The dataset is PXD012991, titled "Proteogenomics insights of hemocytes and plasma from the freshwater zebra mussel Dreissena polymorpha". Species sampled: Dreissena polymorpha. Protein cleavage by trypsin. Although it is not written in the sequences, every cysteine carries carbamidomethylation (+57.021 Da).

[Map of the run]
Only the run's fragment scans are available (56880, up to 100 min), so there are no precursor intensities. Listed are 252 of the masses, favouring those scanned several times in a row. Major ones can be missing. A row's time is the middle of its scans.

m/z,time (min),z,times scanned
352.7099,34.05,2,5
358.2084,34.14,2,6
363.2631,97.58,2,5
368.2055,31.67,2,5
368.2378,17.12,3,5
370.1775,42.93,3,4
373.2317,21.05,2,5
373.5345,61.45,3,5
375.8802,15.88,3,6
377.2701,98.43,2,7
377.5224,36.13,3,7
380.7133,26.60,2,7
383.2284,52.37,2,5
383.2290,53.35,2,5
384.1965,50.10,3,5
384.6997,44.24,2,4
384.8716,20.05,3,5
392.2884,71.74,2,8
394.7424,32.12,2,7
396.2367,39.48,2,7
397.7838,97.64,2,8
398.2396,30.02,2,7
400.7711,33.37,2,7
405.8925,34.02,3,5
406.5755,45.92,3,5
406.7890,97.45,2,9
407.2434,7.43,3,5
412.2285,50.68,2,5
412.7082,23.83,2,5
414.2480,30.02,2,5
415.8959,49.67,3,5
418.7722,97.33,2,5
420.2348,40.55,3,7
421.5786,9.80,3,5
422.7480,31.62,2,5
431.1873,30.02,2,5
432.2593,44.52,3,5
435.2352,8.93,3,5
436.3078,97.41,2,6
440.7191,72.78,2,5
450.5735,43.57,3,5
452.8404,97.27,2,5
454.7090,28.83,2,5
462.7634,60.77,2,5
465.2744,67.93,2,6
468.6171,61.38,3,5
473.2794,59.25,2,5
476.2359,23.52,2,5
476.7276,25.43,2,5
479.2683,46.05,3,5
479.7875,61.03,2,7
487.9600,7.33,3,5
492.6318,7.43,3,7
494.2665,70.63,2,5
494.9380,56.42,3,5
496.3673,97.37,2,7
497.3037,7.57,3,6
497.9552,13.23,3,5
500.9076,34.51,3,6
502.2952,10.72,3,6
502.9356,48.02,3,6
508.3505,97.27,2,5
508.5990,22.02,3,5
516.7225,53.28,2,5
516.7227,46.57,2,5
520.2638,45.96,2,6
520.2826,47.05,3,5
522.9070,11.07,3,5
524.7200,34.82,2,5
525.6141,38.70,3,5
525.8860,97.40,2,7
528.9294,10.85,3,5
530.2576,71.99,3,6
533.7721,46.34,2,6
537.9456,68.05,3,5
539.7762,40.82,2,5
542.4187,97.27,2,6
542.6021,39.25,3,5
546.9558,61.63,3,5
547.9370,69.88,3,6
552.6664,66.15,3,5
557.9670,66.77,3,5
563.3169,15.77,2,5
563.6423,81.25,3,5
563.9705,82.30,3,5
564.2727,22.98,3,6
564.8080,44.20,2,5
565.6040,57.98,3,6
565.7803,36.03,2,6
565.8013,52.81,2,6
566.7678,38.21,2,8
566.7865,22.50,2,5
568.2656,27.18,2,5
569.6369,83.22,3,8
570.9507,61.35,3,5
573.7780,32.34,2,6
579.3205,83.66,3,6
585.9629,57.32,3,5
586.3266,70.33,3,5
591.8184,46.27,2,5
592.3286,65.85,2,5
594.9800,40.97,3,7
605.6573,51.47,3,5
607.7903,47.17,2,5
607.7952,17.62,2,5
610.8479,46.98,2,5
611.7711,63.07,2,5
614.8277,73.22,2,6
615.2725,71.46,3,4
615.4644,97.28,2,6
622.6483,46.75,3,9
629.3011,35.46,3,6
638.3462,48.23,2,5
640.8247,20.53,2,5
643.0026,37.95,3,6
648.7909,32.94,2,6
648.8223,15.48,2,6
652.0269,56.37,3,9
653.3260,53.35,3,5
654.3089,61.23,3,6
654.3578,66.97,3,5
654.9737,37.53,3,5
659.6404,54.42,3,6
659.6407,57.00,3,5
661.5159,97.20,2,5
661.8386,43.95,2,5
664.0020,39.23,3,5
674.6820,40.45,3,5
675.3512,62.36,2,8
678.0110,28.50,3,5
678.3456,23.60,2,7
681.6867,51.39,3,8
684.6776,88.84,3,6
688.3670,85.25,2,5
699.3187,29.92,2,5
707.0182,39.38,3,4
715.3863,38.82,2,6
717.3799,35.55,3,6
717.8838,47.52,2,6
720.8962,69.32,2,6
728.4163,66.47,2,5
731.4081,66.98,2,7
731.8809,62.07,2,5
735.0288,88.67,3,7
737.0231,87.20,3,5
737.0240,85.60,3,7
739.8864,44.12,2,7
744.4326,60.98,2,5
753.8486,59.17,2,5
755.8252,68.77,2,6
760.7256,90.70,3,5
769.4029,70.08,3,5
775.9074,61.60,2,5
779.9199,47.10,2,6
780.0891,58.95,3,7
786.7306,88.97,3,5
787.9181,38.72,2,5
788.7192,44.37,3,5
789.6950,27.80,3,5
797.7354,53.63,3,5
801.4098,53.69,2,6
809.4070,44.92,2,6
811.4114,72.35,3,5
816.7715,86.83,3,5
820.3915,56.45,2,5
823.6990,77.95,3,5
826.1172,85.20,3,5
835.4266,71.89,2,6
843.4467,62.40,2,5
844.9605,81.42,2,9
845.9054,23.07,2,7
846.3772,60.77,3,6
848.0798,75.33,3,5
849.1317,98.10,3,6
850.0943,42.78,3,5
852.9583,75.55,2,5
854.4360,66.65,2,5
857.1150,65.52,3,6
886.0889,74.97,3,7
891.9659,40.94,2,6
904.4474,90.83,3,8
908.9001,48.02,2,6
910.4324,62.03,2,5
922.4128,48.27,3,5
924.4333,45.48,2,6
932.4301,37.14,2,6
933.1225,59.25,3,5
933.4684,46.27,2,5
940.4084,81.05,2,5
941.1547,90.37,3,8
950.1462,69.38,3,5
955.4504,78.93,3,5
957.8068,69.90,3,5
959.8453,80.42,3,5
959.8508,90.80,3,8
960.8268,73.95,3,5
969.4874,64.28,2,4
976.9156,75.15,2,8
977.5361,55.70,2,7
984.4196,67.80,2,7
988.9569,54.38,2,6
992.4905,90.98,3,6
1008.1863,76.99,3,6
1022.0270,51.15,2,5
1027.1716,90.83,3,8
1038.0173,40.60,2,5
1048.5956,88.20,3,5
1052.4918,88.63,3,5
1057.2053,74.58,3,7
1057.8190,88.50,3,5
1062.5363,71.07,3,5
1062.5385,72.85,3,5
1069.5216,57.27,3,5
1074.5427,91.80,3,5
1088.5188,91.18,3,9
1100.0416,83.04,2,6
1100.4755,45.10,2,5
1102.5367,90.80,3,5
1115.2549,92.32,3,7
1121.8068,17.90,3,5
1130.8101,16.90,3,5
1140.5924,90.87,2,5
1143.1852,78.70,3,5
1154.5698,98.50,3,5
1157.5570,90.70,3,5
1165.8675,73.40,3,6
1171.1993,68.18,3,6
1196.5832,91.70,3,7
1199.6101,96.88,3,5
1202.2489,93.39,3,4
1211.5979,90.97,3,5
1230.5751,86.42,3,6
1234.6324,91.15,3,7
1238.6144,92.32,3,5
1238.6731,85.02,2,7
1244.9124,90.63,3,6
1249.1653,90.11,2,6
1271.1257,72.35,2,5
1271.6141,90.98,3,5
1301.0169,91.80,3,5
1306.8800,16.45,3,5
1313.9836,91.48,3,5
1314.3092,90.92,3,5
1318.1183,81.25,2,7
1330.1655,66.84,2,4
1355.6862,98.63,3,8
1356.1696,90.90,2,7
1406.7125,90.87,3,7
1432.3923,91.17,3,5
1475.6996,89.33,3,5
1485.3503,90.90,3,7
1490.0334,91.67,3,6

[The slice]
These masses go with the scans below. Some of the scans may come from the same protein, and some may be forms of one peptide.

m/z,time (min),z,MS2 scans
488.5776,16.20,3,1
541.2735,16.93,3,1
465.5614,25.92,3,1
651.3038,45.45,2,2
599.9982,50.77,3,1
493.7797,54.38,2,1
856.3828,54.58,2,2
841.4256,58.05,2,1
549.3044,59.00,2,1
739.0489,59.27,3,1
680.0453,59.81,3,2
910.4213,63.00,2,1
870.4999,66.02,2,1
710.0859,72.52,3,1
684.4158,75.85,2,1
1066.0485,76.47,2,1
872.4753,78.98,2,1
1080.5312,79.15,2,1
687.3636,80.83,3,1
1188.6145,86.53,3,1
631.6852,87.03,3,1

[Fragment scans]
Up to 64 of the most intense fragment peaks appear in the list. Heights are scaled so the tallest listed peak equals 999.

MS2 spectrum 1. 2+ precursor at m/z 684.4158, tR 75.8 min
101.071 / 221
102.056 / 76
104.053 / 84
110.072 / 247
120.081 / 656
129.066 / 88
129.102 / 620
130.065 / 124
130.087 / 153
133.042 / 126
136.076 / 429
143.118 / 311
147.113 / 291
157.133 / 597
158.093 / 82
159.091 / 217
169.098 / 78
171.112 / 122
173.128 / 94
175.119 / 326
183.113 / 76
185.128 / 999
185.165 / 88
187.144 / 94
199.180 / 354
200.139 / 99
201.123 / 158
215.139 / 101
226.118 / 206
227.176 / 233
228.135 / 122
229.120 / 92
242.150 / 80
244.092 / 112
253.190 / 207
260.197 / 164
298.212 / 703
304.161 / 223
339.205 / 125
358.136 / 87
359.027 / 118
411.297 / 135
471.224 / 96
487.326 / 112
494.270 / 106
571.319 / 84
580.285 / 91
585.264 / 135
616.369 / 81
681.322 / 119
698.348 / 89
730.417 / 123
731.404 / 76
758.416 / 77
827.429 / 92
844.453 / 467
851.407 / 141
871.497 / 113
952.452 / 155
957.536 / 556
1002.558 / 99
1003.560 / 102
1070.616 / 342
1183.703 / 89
Best match: ALLLLNNENILK
Confidence: very strong, 99%
Ion assignments: 185.128 is b2; 298.212 is b3; 129.102 is y1-H2O; 157.133 is a2; 957.536 is y8; 844.453 is y7; 1070.616 is y9; 147.113 is y1; 260.197 is y2; 130.087 is y1-NH3; 411.297 is b4; 487.326 is y4; 827.429 is y7-NH3; 1183.703 is y10; 358.136 is int(NNE); 616.369 is y5; 102.056 is immonium E

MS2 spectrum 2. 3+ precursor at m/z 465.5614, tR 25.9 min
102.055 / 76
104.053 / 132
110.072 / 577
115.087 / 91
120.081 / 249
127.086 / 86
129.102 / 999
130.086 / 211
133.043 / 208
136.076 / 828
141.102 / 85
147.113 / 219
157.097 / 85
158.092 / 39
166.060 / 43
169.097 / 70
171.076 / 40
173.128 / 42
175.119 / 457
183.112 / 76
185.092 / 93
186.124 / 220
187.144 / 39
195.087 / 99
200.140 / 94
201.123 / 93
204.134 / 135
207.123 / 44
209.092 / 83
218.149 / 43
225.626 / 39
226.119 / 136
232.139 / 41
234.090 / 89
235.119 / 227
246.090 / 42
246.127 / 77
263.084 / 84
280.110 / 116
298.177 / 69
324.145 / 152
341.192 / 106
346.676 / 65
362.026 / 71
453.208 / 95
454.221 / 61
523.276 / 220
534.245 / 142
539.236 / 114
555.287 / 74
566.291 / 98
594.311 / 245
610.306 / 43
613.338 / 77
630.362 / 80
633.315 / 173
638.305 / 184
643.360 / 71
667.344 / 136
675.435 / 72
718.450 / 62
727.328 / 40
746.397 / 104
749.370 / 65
Best match: HWTNVYAGGPHR
Confidence: very strong, 99%
Ion assignments: 136.076 is immonium Y; 110.072 is immonium H; 175.119 is y1; 594.311 is y6; 523.276 is y5; 638.305 is b5; 324.145 is b2; 539.236 is b4; 610.306 is a5; 158.092 is y1-NH3

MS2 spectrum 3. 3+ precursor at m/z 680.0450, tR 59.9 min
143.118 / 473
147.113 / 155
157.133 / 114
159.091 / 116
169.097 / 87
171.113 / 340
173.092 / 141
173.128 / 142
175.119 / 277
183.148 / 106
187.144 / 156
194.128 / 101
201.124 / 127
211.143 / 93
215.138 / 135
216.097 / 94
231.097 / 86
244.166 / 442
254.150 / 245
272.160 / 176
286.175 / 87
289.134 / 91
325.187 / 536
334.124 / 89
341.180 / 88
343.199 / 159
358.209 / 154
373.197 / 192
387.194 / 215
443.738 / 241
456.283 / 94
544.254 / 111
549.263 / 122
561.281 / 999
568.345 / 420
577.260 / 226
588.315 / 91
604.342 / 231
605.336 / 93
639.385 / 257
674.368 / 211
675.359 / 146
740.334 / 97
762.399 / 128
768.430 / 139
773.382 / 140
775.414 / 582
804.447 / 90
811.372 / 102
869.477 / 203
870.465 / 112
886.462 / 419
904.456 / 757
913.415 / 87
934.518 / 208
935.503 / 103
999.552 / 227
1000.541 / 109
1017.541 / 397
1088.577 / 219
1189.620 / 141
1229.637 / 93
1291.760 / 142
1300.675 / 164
Best match: not identified

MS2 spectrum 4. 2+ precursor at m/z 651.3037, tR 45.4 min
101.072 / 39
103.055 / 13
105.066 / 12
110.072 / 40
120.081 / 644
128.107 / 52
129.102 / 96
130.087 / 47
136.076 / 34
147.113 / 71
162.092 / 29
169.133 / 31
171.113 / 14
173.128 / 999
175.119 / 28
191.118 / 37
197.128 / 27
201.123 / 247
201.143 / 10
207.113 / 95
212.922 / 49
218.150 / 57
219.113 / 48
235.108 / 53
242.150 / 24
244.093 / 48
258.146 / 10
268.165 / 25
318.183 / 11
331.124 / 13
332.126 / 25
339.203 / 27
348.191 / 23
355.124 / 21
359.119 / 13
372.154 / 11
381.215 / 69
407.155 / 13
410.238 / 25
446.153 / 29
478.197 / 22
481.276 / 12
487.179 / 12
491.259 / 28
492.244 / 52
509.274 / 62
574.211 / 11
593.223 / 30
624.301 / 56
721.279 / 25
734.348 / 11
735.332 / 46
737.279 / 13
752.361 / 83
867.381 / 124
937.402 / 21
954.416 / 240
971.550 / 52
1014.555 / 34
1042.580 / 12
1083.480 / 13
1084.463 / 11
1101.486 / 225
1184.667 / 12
Best match: SIFSDQDQYAK
Confidence: very strong, 99%
Ion assignments: 173.128 is a2; 120.081 is immonium F; 201.123 is b2; 954.416 is y8; 1101.486 is y9; 867.381 is y7; 129.102 is y1-H2O; 207.113 is int(FS-CO); 752.361 is y6; 147.113 is y1; 381.215 is y3; 509.274 is y4; 218.150 is y2; 624.301 is y5; 235.108 is int(FS); 492.244 is y4-NH3; 244.093 is int(DQ); 130.087 is y1-NH3; 735.332 is y6-NH3; 101.072 is immonium Q; 136.076 is immonium Y; 446.153 is int(SDQD); 491.259 is y4-H2O; 348.191 is b3; 478.197 is int(FSDQ); 937.402 is y8-NH3; 1083.480 is y9-H2O; 359.119 is int(DQD); 407.155 is int(DQY); 331.124 is int(SDQ); 487.179 is int(DQDQ); 1084.463 is b9; 734.348 is y6-H2O; 372.154 is int(QDQ)

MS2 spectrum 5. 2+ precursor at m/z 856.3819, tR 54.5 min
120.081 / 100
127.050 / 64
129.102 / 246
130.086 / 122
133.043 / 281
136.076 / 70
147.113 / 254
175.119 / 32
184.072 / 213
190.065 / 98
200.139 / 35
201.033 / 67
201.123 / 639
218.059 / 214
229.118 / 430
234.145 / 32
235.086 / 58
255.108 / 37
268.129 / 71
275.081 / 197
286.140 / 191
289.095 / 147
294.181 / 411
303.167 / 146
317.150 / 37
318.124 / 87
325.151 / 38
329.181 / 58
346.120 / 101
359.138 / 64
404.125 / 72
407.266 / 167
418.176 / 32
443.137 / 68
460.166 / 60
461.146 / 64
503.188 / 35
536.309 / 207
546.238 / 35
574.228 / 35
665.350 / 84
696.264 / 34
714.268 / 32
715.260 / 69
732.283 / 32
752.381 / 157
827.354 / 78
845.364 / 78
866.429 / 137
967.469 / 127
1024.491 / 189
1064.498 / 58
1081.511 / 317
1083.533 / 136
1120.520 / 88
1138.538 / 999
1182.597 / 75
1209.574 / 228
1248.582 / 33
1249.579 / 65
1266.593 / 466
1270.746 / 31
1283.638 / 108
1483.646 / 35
Best match: DLGCGAGGGTNSEEIFK
Confidence: very strong, 99%
Ion assignments: 1138.538 is y11; 201.123 is a2; 1266.593 is y13; 229.118 is b2; 294.181 is y2; 1081.511 is y10; 133.043 is immonium C(cam); 147.113 is y1; 129.102 is y1-H2O; 1209.574 is y12; 218.059 is int(GC); 536.309 is y4; 275.081 is int(GCG); 286.140 is b3; 1024.491 is y9; 407.266 is y3; 752.381 is y6; 289.095 is int(CGA); 866.429 is y7; 967.469 is y8; 130.086 is y1-NH3; 346.120 is int(GCGA); 120.081 is immonium F; 190.065 is int(GC-CO); 1120.520 is y11-H2O; 665.350 is y5; 268.129 is b3-H2O; 1249.579 is y13-NH3; 460.166 is int(NSEE); 1064.498 is y10-NH3; 503.188 is b5; 546.238 is a6; 574.228 is b6; 1483.646 is y15; 1248.582 is y13-H2O

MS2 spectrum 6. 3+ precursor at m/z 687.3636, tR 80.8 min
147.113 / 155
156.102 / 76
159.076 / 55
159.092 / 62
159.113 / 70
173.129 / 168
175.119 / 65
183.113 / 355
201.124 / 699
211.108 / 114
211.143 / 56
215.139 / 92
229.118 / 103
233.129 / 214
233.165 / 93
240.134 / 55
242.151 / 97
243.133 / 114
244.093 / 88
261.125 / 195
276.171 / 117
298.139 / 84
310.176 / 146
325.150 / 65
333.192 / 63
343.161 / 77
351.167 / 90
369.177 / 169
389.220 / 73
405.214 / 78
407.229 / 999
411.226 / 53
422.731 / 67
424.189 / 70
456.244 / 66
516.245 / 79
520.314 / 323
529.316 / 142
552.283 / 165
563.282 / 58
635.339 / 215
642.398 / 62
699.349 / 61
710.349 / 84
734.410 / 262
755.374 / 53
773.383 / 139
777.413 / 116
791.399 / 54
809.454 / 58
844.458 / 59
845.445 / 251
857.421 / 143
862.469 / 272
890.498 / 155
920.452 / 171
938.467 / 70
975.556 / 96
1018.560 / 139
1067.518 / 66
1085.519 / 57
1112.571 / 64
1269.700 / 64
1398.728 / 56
Best match: EVSAFKEFFIQVDLPYK
Confidence: very strong, 99%
Ion assignments: 407.229 is y3; 201.124 is a2; 520.314 is y4; 862.469 is y7; 734.410 is y6; 845.445 is y7-NH3; 635.339 is y5; 233.129 is int(PY-CO); 261.125 is int(PY); 920.452 is b8-H2O; 369.177 is b4-H2O; 552.283 is int(FKEF); 147.113 is y1; 310.176 is y2; 773.383 is b7-H2O; 276.171 is int(FK); 211.108 is b2-H2O; 229.118 is b2; 242.151 is int(IQ); 975.556 is y8; 298.139 is b3-H2O; 516.245 is b5-H2O; 405.214 is int(FKE); 343.161 is int(QVD); 389.220 is y3-H2O; 938.467 is b8; 424.189 is int(EFF); 422.731 is y7-H2O^2+; 456.244 is int(IQVD); 1067.518 is b9-H2O; 1269.700 is y10; 844.458 is y7-H2O; 1085.519 is b9; 1398.728 is y11; 211.143 is int(LP); 159.076 is int(SA); 791.399 is b7

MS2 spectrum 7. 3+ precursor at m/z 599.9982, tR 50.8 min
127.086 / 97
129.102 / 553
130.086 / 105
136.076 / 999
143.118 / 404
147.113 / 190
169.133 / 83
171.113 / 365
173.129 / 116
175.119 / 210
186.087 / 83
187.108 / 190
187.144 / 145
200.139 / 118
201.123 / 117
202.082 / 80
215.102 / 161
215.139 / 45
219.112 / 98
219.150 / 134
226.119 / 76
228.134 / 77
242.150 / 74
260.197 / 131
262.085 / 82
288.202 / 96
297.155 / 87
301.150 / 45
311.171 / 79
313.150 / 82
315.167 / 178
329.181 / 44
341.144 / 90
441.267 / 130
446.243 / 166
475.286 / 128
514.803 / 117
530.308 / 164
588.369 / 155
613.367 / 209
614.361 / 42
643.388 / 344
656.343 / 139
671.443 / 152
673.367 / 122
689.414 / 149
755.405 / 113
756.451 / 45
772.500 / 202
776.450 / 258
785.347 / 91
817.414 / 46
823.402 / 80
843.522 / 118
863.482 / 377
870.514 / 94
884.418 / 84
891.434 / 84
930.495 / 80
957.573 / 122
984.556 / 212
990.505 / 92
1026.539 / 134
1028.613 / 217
Best match: no confident match

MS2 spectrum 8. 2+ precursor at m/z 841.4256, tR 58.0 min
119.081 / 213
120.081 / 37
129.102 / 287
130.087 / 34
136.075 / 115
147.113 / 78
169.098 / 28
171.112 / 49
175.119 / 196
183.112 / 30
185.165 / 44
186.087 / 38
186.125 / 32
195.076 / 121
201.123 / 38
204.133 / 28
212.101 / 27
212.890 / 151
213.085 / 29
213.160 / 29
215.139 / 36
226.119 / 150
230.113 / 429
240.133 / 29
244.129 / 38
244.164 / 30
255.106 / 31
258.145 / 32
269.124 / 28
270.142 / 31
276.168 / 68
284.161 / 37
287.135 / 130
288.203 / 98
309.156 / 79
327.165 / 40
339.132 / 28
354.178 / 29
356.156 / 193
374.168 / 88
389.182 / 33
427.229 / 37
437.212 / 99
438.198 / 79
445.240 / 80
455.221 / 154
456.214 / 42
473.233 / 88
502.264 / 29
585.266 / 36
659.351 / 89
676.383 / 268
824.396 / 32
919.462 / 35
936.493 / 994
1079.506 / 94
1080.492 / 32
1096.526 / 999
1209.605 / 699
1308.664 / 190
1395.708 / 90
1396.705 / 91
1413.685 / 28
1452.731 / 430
Best match: TQGSVICPYPQYIR
Confidence: very strong, 99%
Ion assignments: 1096.526 is y8; 936.493 is y7; 1209.605 is y9; 1452.731 is y12; 230.113 is b2; 676.383 is y5; 175.119 is y1; 356.156 is b4-H2O; 455.221 is b5-H2O; 226.119 is int(PQ); 287.135 is b3; 136.075 is immonium Y; 288.203 is y2; 1079.506 is y8-NH3; 1396.705 is y11 isotope; 1395.708 is y11; 659.351 is y5-NH3; 374.168 is b4; 473.233 is b5; 445.240 is a5; 185.165 is int(VI-CO); 456.214 is b5-NH3; 244.129 is int(GSV); 186.087 is int(QG); 919.462 is y7-NH3; 389.182 is int(YPQ); 213.085 is b2-NH3; 502.264 is int(PQYI); 213.160 is int(VI); 269.124 is b3-H2O; 212.101 is b2-H2O

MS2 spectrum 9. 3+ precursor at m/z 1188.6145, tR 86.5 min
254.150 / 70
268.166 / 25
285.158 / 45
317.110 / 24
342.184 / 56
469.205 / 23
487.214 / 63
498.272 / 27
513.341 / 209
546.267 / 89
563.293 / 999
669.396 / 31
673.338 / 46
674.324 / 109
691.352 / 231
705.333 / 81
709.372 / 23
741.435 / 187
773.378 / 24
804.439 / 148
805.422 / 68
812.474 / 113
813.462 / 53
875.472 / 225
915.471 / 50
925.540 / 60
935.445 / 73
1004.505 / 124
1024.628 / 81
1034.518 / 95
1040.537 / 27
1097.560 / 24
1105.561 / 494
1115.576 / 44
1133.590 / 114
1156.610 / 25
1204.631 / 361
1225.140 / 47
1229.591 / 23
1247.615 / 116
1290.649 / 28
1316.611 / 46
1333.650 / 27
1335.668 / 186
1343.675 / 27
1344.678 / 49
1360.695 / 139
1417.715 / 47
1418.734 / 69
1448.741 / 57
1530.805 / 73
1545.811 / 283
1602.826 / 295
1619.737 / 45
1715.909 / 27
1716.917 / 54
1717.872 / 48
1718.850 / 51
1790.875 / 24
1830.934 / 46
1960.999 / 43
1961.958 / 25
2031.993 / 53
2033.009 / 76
Best match: no reliable match
Seems to contain ions of: GFSGETIKDVVNIGIGGSDLGPLMVTEALQPYQR [z=3] - 563.293 is y4; 691.352 is y5; 804.439 is y6; 875.472 is y7; 935.445 is b9; 1034.518 is b10; 1105.561 is y9; 1133.590 is b11; 1204.631 is y10; 1335.668 is y11; 1545.811 is y13; 1602.826 is y14; 1715.909 is y15; 1830.934 is y16

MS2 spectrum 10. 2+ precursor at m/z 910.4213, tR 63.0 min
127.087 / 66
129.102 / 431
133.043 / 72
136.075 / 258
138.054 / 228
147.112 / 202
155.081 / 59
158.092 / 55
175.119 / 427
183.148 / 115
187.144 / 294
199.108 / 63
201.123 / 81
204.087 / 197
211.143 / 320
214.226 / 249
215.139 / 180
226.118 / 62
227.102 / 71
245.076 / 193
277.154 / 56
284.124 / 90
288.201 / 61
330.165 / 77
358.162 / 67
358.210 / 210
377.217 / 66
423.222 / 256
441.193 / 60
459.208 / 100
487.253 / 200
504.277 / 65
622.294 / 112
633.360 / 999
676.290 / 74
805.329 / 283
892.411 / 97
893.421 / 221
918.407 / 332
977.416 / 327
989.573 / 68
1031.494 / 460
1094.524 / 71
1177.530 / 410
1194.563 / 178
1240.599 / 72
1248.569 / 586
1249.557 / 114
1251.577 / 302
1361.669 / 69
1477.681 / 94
Best match: ADVGPEGYLLEENEER
Confidence: very strong, 99%
Ion assignments: 1031.494 is y8; 175.119 is y1; 1177.530 is y9-NH3; 918.407 is y7; 1251.577 is y10; 805.329 is y6; 136.075 is immonium Y; 1194.563 is y9; 1477.681 is y12; 284.124 is int(GPE); 676.290 is y5; 158.092 is y1-NH3
Apparently also in the isolation window: TIDEIASIDENDESLR [z=2] - 215.139 is b2; 288.201 is y2; 330.165 is b3; 459.208 is b4; 504.277 is y4; 977.416 is y8; 1248.569 is y11

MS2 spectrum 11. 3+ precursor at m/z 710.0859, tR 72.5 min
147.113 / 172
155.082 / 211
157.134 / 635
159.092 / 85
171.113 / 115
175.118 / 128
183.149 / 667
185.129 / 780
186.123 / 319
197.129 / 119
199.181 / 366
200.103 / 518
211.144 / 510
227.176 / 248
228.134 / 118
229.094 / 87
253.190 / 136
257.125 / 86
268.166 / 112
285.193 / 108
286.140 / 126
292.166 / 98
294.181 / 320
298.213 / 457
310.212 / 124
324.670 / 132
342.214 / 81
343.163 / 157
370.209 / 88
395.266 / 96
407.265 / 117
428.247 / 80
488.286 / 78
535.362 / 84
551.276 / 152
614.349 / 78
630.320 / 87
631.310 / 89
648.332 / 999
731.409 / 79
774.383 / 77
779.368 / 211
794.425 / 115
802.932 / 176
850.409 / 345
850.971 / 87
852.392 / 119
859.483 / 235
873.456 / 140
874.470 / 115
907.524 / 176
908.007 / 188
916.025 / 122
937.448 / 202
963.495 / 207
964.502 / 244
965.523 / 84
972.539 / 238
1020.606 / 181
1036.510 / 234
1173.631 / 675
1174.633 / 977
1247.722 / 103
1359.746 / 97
Relative to scan 1, this peptide measures about 760.42 Da heavier. Shared peaks include scan 1's b2, b3 and y1. Shifted by that mass: that scan's y2 to 1020.606 (y8 here).
Best match: ALLLLNNENILKEDKIFK
Confidence: very strong, 99%
Ion assignments: 185.129 is b2; 157.134 is a2; 298.213 is b3; 294.181 is y2; 859.483 is y14^2+; 1020.606 is y8; 802.932 is y13^2+; 907.524 is y7; 147.113 is y1; 916.025 is y15^2+; 407.265 is y3; 794.425 is y13-NH3^2+; 1359.746 is y11-NH3; 850.971 is y14-NH3^2+; 535.362 is y4
Apparently also in the isolation window: GAALGLDGLGKPIIAMPSTTSR [z=3] - 175.118 is y1; 200.103 is b3; 370.209 is b5; 551.276 is y5; 648.332 is y6; 779.368 is y7; 850.409 is y8; 963.495 is y9; 1173.631 is y11

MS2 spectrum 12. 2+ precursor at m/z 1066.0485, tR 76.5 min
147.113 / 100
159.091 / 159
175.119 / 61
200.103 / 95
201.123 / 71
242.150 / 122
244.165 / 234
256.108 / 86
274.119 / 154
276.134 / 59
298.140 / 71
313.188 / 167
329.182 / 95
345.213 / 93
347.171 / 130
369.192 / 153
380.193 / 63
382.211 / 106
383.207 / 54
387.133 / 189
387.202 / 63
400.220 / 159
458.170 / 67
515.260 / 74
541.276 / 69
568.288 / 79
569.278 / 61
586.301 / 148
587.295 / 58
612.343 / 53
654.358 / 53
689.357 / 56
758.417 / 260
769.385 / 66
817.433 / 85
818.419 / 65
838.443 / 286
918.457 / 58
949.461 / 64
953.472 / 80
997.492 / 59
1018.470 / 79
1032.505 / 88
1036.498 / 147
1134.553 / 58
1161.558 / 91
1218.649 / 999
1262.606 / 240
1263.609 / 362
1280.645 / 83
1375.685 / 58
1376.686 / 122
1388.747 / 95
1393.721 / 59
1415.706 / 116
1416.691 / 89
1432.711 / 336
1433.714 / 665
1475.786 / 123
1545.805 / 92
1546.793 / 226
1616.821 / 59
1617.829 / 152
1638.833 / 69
Best match: WSIQAIGITENTGACIATPK
Confidence: weak, 50%
Other candidates: WSLQAIGITENTGACIATPK [weak, 50%]
Mass alone cannot separate the I and L versions.
Ion assignments (best match): 1263.609 is y12 isotope; 1432.711 is y14; 1262.606 is y12; 244.165 is y2; 313.188 is int(IQA); 159.091 is immonium W; 400.220 is int(SIQA); 274.119 is b2; 369.192 is b3-H2O; 586.301 is b5; 242.150 is int(AIG); 147.113 is y1; 329.182 is int(SIQ); 345.213 is y3; 1545.805 is y15; 1161.558 is y11; 1032.505 is y10; 256.108 is b2-H2O; 817.433 is y8; 568.288 is b5-H2O; 515.260 is b4; 387.202 is b3; 569.278 is b5-NH3; 1616.821 is y16; 1375.685 is y13; 689.357 is y6

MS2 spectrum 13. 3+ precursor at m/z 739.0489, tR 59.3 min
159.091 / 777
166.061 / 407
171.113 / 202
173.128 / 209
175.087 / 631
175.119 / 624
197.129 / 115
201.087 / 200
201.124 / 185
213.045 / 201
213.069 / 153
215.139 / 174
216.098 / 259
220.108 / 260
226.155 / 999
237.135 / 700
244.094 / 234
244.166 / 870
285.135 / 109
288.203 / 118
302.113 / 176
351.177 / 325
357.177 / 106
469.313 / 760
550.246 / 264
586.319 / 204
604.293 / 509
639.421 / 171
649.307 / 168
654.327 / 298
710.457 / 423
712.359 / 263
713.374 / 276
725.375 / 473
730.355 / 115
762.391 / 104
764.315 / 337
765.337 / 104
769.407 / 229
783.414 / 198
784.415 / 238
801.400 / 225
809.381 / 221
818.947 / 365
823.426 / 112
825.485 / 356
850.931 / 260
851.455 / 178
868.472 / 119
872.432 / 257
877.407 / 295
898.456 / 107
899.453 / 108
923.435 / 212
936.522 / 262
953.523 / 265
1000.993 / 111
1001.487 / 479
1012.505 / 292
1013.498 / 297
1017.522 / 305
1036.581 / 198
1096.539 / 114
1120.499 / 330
Best match: VHNVGFAFELM(+15.99)QDAGLPKPK as its M+1 isotope
Confidence: strong, 90%
Other candidates: VHNVGFAFELM(+15.99)Q(+0.98)DAGLPKPK [very weak, 10%]
Deamidation and a 13C precursor both add about 1 Da.
Ion assignments (best match): 226.155 is y2-H2O; 244.166 is y2; 469.313 is y4; 237.135 is b2; 1001.487 is b9; 725.375 is b7; 710.457 is y7; 825.485 is y8; 351.177 is b3; 936.522 is y9-NH3; 244.094 is int(DAG); 1036.581 is y10-CH4SO; 639.421 is y6; 357.177 is int(DAGL)

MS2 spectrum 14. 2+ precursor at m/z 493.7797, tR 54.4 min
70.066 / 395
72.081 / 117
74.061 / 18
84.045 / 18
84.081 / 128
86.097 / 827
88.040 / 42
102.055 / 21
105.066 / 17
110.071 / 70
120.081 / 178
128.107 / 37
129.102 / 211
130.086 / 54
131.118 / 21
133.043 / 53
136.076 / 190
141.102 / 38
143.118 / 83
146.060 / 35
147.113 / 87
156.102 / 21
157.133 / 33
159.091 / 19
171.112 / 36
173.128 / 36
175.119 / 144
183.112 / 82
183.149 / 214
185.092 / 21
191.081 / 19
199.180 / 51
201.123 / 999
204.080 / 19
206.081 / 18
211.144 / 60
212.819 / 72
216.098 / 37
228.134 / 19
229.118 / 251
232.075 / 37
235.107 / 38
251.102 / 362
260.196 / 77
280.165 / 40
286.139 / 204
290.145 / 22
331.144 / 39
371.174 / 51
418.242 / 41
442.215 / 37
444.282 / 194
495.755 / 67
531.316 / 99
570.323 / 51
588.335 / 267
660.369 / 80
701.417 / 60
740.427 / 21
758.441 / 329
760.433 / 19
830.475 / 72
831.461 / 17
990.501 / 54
Best match: DLGLGSPSLK
Confidence: very strong, 99%
Ion assignments: 201.123 is a2; 86.097 is immonium L/I; 70.066 is immonium P; 758.441 is y8; 588.335 is y6; 229.118 is b2; 129.102 is y1-H2O; 286.139 is b3; 444.282 is y4; 84.081 is immonium K-NH3; 531.316 is y5; 147.113 is y1; 143.118 is int(LG-CO); 260.196 is y2; 701.417 is y7; 130.086 is y1-NH3; 570.323 is y6-H2O; 88.040 is a1; 171.112 is int(LG); 740.427 is y8-H2O; 185.092 is int(SP); 228.134 is int(GLG)
Apparently also in the isolation window: DYPLCAVELKDR [z=3] - 175.119 is y1; 290.145 is y2; 418.242 is y3; 660.369 is y5; 830.475 is y7; 990.501 is y8

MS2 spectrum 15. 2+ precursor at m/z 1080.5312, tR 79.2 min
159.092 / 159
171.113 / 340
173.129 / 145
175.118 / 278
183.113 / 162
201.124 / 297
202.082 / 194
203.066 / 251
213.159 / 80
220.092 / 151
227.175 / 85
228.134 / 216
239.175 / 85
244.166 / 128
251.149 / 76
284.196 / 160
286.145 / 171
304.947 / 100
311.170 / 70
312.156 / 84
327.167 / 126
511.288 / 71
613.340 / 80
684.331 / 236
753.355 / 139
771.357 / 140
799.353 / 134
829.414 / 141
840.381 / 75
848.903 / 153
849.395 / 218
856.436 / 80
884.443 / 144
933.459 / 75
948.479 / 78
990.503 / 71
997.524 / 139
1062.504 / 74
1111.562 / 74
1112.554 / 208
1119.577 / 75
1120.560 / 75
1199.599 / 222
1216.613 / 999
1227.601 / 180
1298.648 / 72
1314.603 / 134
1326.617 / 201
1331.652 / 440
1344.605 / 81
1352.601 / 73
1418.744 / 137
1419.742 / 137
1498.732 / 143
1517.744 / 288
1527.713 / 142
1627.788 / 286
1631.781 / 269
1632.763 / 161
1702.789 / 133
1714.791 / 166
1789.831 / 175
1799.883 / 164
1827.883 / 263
Best match: VALSSANWDPERATESLLNS
Confidence: very strong, 99%
Ion assignments: 1216.613 is y11; 1331.652 is y12; 171.113 is b2; 201.124 is int(LS); 1517.744 is y13; 1627.788 is b15; 1631.781 is y14; 1827.883 is b17; 203.066 is y2-NH3; 684.331 is int(PERATE); 1199.599 is y11-NH3; 849.395 is b16-NH3^2+; 228.134 is int(LN); 202.082 is y2-H2O; 1789.831 is y16; 1714.791 is b16; 1799.883 is a17; 183.113 is int(LS-H2O); 284.196 is b3; 159.092 is immonium W; 848.903 is b16-H2O^2+; 220.092 is y2; 173.129 is int(LS-CO); 1498.732 is b14; 829.414 is b8; 1314.603 is y12-NH3; 1702.789 is y15; 227.175 is int(LL); 1119.577 is y10; 990.503 is y9; 511.288 is b6-H2O

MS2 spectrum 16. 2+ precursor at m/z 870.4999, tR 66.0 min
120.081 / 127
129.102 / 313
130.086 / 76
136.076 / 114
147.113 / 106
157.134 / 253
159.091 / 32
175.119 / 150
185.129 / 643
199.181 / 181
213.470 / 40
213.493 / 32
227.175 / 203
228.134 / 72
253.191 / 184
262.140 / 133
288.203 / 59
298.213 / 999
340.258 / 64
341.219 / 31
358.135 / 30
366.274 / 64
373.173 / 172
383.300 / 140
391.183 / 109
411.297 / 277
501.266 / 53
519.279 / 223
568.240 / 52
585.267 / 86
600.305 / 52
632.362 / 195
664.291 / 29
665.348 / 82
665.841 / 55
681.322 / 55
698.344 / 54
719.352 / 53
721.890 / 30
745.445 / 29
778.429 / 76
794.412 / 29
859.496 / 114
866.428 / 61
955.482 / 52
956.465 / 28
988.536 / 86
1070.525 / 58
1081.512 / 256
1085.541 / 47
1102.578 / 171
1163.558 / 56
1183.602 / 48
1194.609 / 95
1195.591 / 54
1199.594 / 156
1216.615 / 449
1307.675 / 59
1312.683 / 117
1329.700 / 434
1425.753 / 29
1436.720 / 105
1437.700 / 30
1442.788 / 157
Relative to scan 1, the neutral mass is about 372.17 Da heavier. Recurring here: that scan's b2, b3, b4 and y1. Moved by the same mass: scan 1's y2 to 632.362 (y5 here), y4 to 859.496 (y7 here), y5 to 988.536 (y8 here), y7 to 1216.615 (y10 here), y8 to 1329.700 (y11 here).
Best match: ALLLLNNENILKEDK
Confidence: very strong, 99%
Ion assignments: 298.213 is b3; 185.129 is b2; 1216.615 is y10; 1329.700 is y11; 129.102 is y1-H2O; 411.297 is b4; 157.134 is a2; 519.279 is y4; 227.175 is int(LL); 632.362 is y5; 199.181 is int(LL-CO); 373.173 is y3-H2O; 1102.578 is y9; 1442.788 is y12; 1199.594 is y10-NH3; 383.300 is a4; 262.140 is y2; 1312.683 is y11-NH3; 859.496 is y7; 391.183 is y3; 147.113 is y1; 988.536 is y8; 665.348 is y11^2+; 130.086 is y1-NH3; 228.134 is int(LN); 340.258 is int(LLL); 501.266 is y4-H2O; 600.305 is y10-NH3^2+; 1085.541 is y9-NH3; 341.219 is int(LLN); 721.890 is y12^2+; 358.135 is int(NNE); 1425.753 is y12-NH3; 745.445 is y6

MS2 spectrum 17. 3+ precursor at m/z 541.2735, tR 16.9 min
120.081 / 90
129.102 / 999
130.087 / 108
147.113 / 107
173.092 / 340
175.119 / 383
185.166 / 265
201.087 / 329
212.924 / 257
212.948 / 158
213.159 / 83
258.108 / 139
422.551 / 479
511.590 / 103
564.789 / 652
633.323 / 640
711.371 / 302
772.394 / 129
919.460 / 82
Best match: no confident match

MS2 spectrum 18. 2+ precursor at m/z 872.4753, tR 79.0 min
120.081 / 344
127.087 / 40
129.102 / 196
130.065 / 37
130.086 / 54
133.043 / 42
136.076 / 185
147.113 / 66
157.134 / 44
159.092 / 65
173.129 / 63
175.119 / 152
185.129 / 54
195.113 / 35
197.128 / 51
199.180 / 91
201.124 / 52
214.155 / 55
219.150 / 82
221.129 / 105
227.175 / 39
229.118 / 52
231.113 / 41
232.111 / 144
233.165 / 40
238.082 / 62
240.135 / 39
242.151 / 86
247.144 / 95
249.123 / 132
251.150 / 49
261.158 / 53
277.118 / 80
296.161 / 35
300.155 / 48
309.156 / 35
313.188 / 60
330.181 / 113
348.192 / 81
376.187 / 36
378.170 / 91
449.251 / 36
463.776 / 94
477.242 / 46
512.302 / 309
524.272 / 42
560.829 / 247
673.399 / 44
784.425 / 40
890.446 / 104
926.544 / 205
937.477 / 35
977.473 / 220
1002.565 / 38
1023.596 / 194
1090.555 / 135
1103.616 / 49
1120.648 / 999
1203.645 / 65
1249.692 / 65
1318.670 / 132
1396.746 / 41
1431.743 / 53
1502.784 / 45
Best match: VFTFEPPPGVSANLLR
Confidence: very strong, 99%
Ion assignments: 1120.648 is y11; 120.081 is immonium F; 512.302 is y10^2+; 560.829 is y11^2+; 926.544 is y9; 1023.596 is y10; 175.119 is y1; 249.123 is int(FT); 330.181 is b3-H2O; 221.129 is int(FT-CO); 247.144 is b2; 463.776 is y9^2+; 199.180 is int(LL-CO); 219.150 is a2; 348.192 is b3; 277.118 is int(FE); 1249.692 is y12; 1103.616 is y11-NH3; 673.399 is y6; 231.113 is int(FT-H2O); 227.175 is int(LL); 195.113 is int(PP)

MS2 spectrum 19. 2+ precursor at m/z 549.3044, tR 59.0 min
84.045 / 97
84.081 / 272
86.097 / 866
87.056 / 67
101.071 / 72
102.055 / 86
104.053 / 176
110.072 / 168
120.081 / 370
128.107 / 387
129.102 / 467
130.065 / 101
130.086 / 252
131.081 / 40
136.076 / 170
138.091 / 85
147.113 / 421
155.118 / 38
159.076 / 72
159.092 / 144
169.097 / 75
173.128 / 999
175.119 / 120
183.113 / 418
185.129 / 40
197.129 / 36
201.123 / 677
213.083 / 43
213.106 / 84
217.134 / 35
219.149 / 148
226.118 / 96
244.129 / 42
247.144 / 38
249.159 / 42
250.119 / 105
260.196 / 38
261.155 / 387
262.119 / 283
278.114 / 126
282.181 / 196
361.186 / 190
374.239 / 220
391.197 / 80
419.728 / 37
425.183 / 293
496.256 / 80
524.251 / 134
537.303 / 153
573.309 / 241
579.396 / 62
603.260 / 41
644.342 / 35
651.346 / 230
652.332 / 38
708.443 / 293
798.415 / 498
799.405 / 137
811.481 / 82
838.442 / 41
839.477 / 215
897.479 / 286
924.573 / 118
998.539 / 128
Best match: VTVFNYINK
Confidence: very strong, 99%
Ion assignments: 173.128 is a2; 86.097 is immonium L/I; 201.123 is b2; 798.415 is y6; 129.102 is y1-H2O; 147.113 is y1; 183.113 is b2-H2O; 261.155 is y2; 120.081 is immonium F; 425.183 is int(FNY); 897.479 is y7; 262.119 is int(FN); 84.081 is immonium K-NH3; 130.086 is y1-NH3; 651.346 is y5; 374.239 is y3; 282.181 is b3-H2O; 361.186 is int(VFN); 136.076 is immonium Y; 537.303 is y4; 219.149 is int(VF-CO); 524.251 is int(VFNY); 278.114 is int(NY); 250.119 is int(NY-CO); 391.197 is y6-NH3^2+; 87.056 is immonium N; 244.129 is y2-NH3; 247.144 is int(VF)

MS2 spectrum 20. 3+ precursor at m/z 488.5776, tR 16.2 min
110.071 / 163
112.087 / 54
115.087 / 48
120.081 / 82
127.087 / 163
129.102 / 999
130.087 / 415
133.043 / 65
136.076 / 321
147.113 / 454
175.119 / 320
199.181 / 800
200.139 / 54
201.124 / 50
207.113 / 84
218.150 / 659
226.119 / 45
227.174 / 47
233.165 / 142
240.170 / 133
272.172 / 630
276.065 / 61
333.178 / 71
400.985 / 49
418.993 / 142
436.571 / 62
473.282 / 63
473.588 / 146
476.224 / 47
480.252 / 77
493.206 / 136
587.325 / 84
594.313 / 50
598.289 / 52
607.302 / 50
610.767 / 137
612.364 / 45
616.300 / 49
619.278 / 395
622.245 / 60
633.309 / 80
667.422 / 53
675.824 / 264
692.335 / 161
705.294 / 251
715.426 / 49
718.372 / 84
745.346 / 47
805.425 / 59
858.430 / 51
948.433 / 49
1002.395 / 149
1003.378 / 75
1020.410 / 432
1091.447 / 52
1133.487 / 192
Best match: LIQRETTECDAK
Confidence: very strong, 99%
Ion assignments: 129.102 is y1-H2O; 199.181 is a2; 218.150 is y2; 147.113 is y1; 130.087 is y1-NH3; 619.278 is y10^2+; 675.824 is y11^2+; 705.294 is y6-H2O; 610.767 is y10-NH3^2+; 493.206 is y4; 333.178 is y3; 133.043 is immonium C(cam); 622.245 is y5; 200.139 is y2-H2O; 112.087 is immonium R-NH3; 201.124 is y2-NH3; 227.174 is b2

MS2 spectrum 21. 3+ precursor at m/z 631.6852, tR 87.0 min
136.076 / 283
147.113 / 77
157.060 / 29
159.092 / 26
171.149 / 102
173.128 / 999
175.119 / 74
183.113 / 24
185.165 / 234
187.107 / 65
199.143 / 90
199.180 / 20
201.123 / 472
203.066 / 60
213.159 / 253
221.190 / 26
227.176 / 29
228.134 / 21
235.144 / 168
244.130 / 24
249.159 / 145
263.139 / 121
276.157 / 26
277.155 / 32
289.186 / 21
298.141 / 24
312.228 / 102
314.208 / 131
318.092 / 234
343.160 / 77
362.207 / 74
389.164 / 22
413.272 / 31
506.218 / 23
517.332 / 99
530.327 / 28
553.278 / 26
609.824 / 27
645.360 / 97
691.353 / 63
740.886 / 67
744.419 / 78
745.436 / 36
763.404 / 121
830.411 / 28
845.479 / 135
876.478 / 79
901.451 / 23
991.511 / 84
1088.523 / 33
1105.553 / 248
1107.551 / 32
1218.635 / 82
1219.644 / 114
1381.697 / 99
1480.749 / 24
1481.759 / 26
Best match: SILVVYINDIMDKLEK
Confidence: very strong, 99%
Ion assignments: 173.128 is a2; 201.123 is b2; 136.076 is immonium Y; 213.159 is int(LV); 1105.553 is y9; 185.165 is int(LV-CO); 235.144 is int(VY-CO); 249.159 is int(YI-CO); 314.208 is b3; 263.139 is int(VY); 763.404 is y6; 1219.644 is y10 isotope; 312.228 is int(LVV); 171.149 is int(VV-CO); 517.332 is y4; 1381.697 is y11; 199.143 is int(VV); 991.511 is y8; 1218.635 is y10; 876.478 is y7; 343.160 is int(IND); 147.113 is y1; 362.207 is int(VVY); 740.886 is y12^2+; 691.353 is y11^2+; 1088.523 is y9-NH3; 277.155 is int(YI); 413.272 is b4; 227.176 is int(IL); 609.824 is y10^2+; 1481.759 is y12 isotope; 553.278 is y9^2+; 276.157 is y2; 183.113 is b2-H2O; 1480.749 is y12; 244.130 is int(DK); 228.134 is int(IN); 199.180 is int(IL-CO)

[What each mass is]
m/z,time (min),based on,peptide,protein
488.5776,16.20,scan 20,LIQRETTECDAK,Uncharacterized protein (A0A9D4I8P9)
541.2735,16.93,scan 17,not assigned,-
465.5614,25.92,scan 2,HWTNVYAGGPHR,E2 ubiquitin-conjugating enzyme (A0A9D4QT42)
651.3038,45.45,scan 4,SIFSDQDQYAK,Uncharacterized protein (A0A9D4I8P9)
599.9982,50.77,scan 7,not assigned,-
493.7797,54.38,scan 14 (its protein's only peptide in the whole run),DLGLGSPSLK,UspA domain-containing protein (A0A9D4MSU4) (rests on one peptide)
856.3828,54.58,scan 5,DLGCGAGGGTNSEEIFK,Uncharacterized protein (A0A9D4I8P9)
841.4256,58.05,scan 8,TQGSVICPYPQYIR,SUEL-type lectin domain-containing protein (A0A9D4L9P8)
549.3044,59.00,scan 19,VTVFNYINK,Uncharacterized protein (A0A9D4I8P9)
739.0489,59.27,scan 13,VHNVGFAFELM(+15.99)QDAGLPKPK as its M+1 isotope,Calponin-homology (CH) domain-containing protein (A0A9D4HWR1)
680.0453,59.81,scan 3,not assigned,-
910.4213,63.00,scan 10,ADVGPEGYLLEENEER,Calponin-homology (CH) domain-containing protein (A0A9D4HWR1)
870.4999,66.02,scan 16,ALLLLNNENILKEDK,Uncharacterized protein (A0A9D4I8P9)
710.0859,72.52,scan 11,ALLLLNNENILKEDKIFK,Uncharacterized protein (A0A9D4I8P9)
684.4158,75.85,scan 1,ALLLLNNENILK,Uncharacterized protein (A0A9D4I8P9)
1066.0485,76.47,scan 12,WSIQAIGITENTGACIATPK (I or L uncertain),Uncharacterized protein (A0A9D4I8P9)
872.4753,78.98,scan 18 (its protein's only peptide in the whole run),VFTFEPPPGVSANLLR,Dynein heavy chain region D6 P-loop domain-containing protein (A0A9D4L3B9) (rests on one peptide)
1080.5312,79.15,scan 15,VALSSANWDPERATESLLNS,E2 ubiquitin-conjugating enzyme (A0A9D4QT42)
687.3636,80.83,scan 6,EVSAFKEFFIQVDLPYK,Uncharacterized protein (A0A9D4I8P9)
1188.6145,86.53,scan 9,not assigned,-
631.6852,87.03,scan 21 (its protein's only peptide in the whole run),SILVVYINDIMDKLEK,Uncharacterized protein (A0A9D4G1C6) (rests on one peptide)

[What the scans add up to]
- Scans 1, 4, 5, 6, 11, 12, 16, 19 and 20: 9 peptides of Uncharacterized protein (DPMN_187041, A0A9D4I8P9). These scans cover residues 580-597, 603-619, 635-646, 748-758, 805-841 and 852-860 of its 896 residues.
- Scans 2 and 15: 2 peptides of E2 ubiquitin-conjugating enzyme (DPMN_115969, A0A9D4QT42). These scans cover residues 147-158 and 181-200 of its 200 residues.
- Scans 10 and 13: 2 peptides of Calponin-homology (CH) domain-containing protein (DPMN_042204, A0A9D4HWR1). These scans cover residues 57-72 and 319-338 of its 369 residues.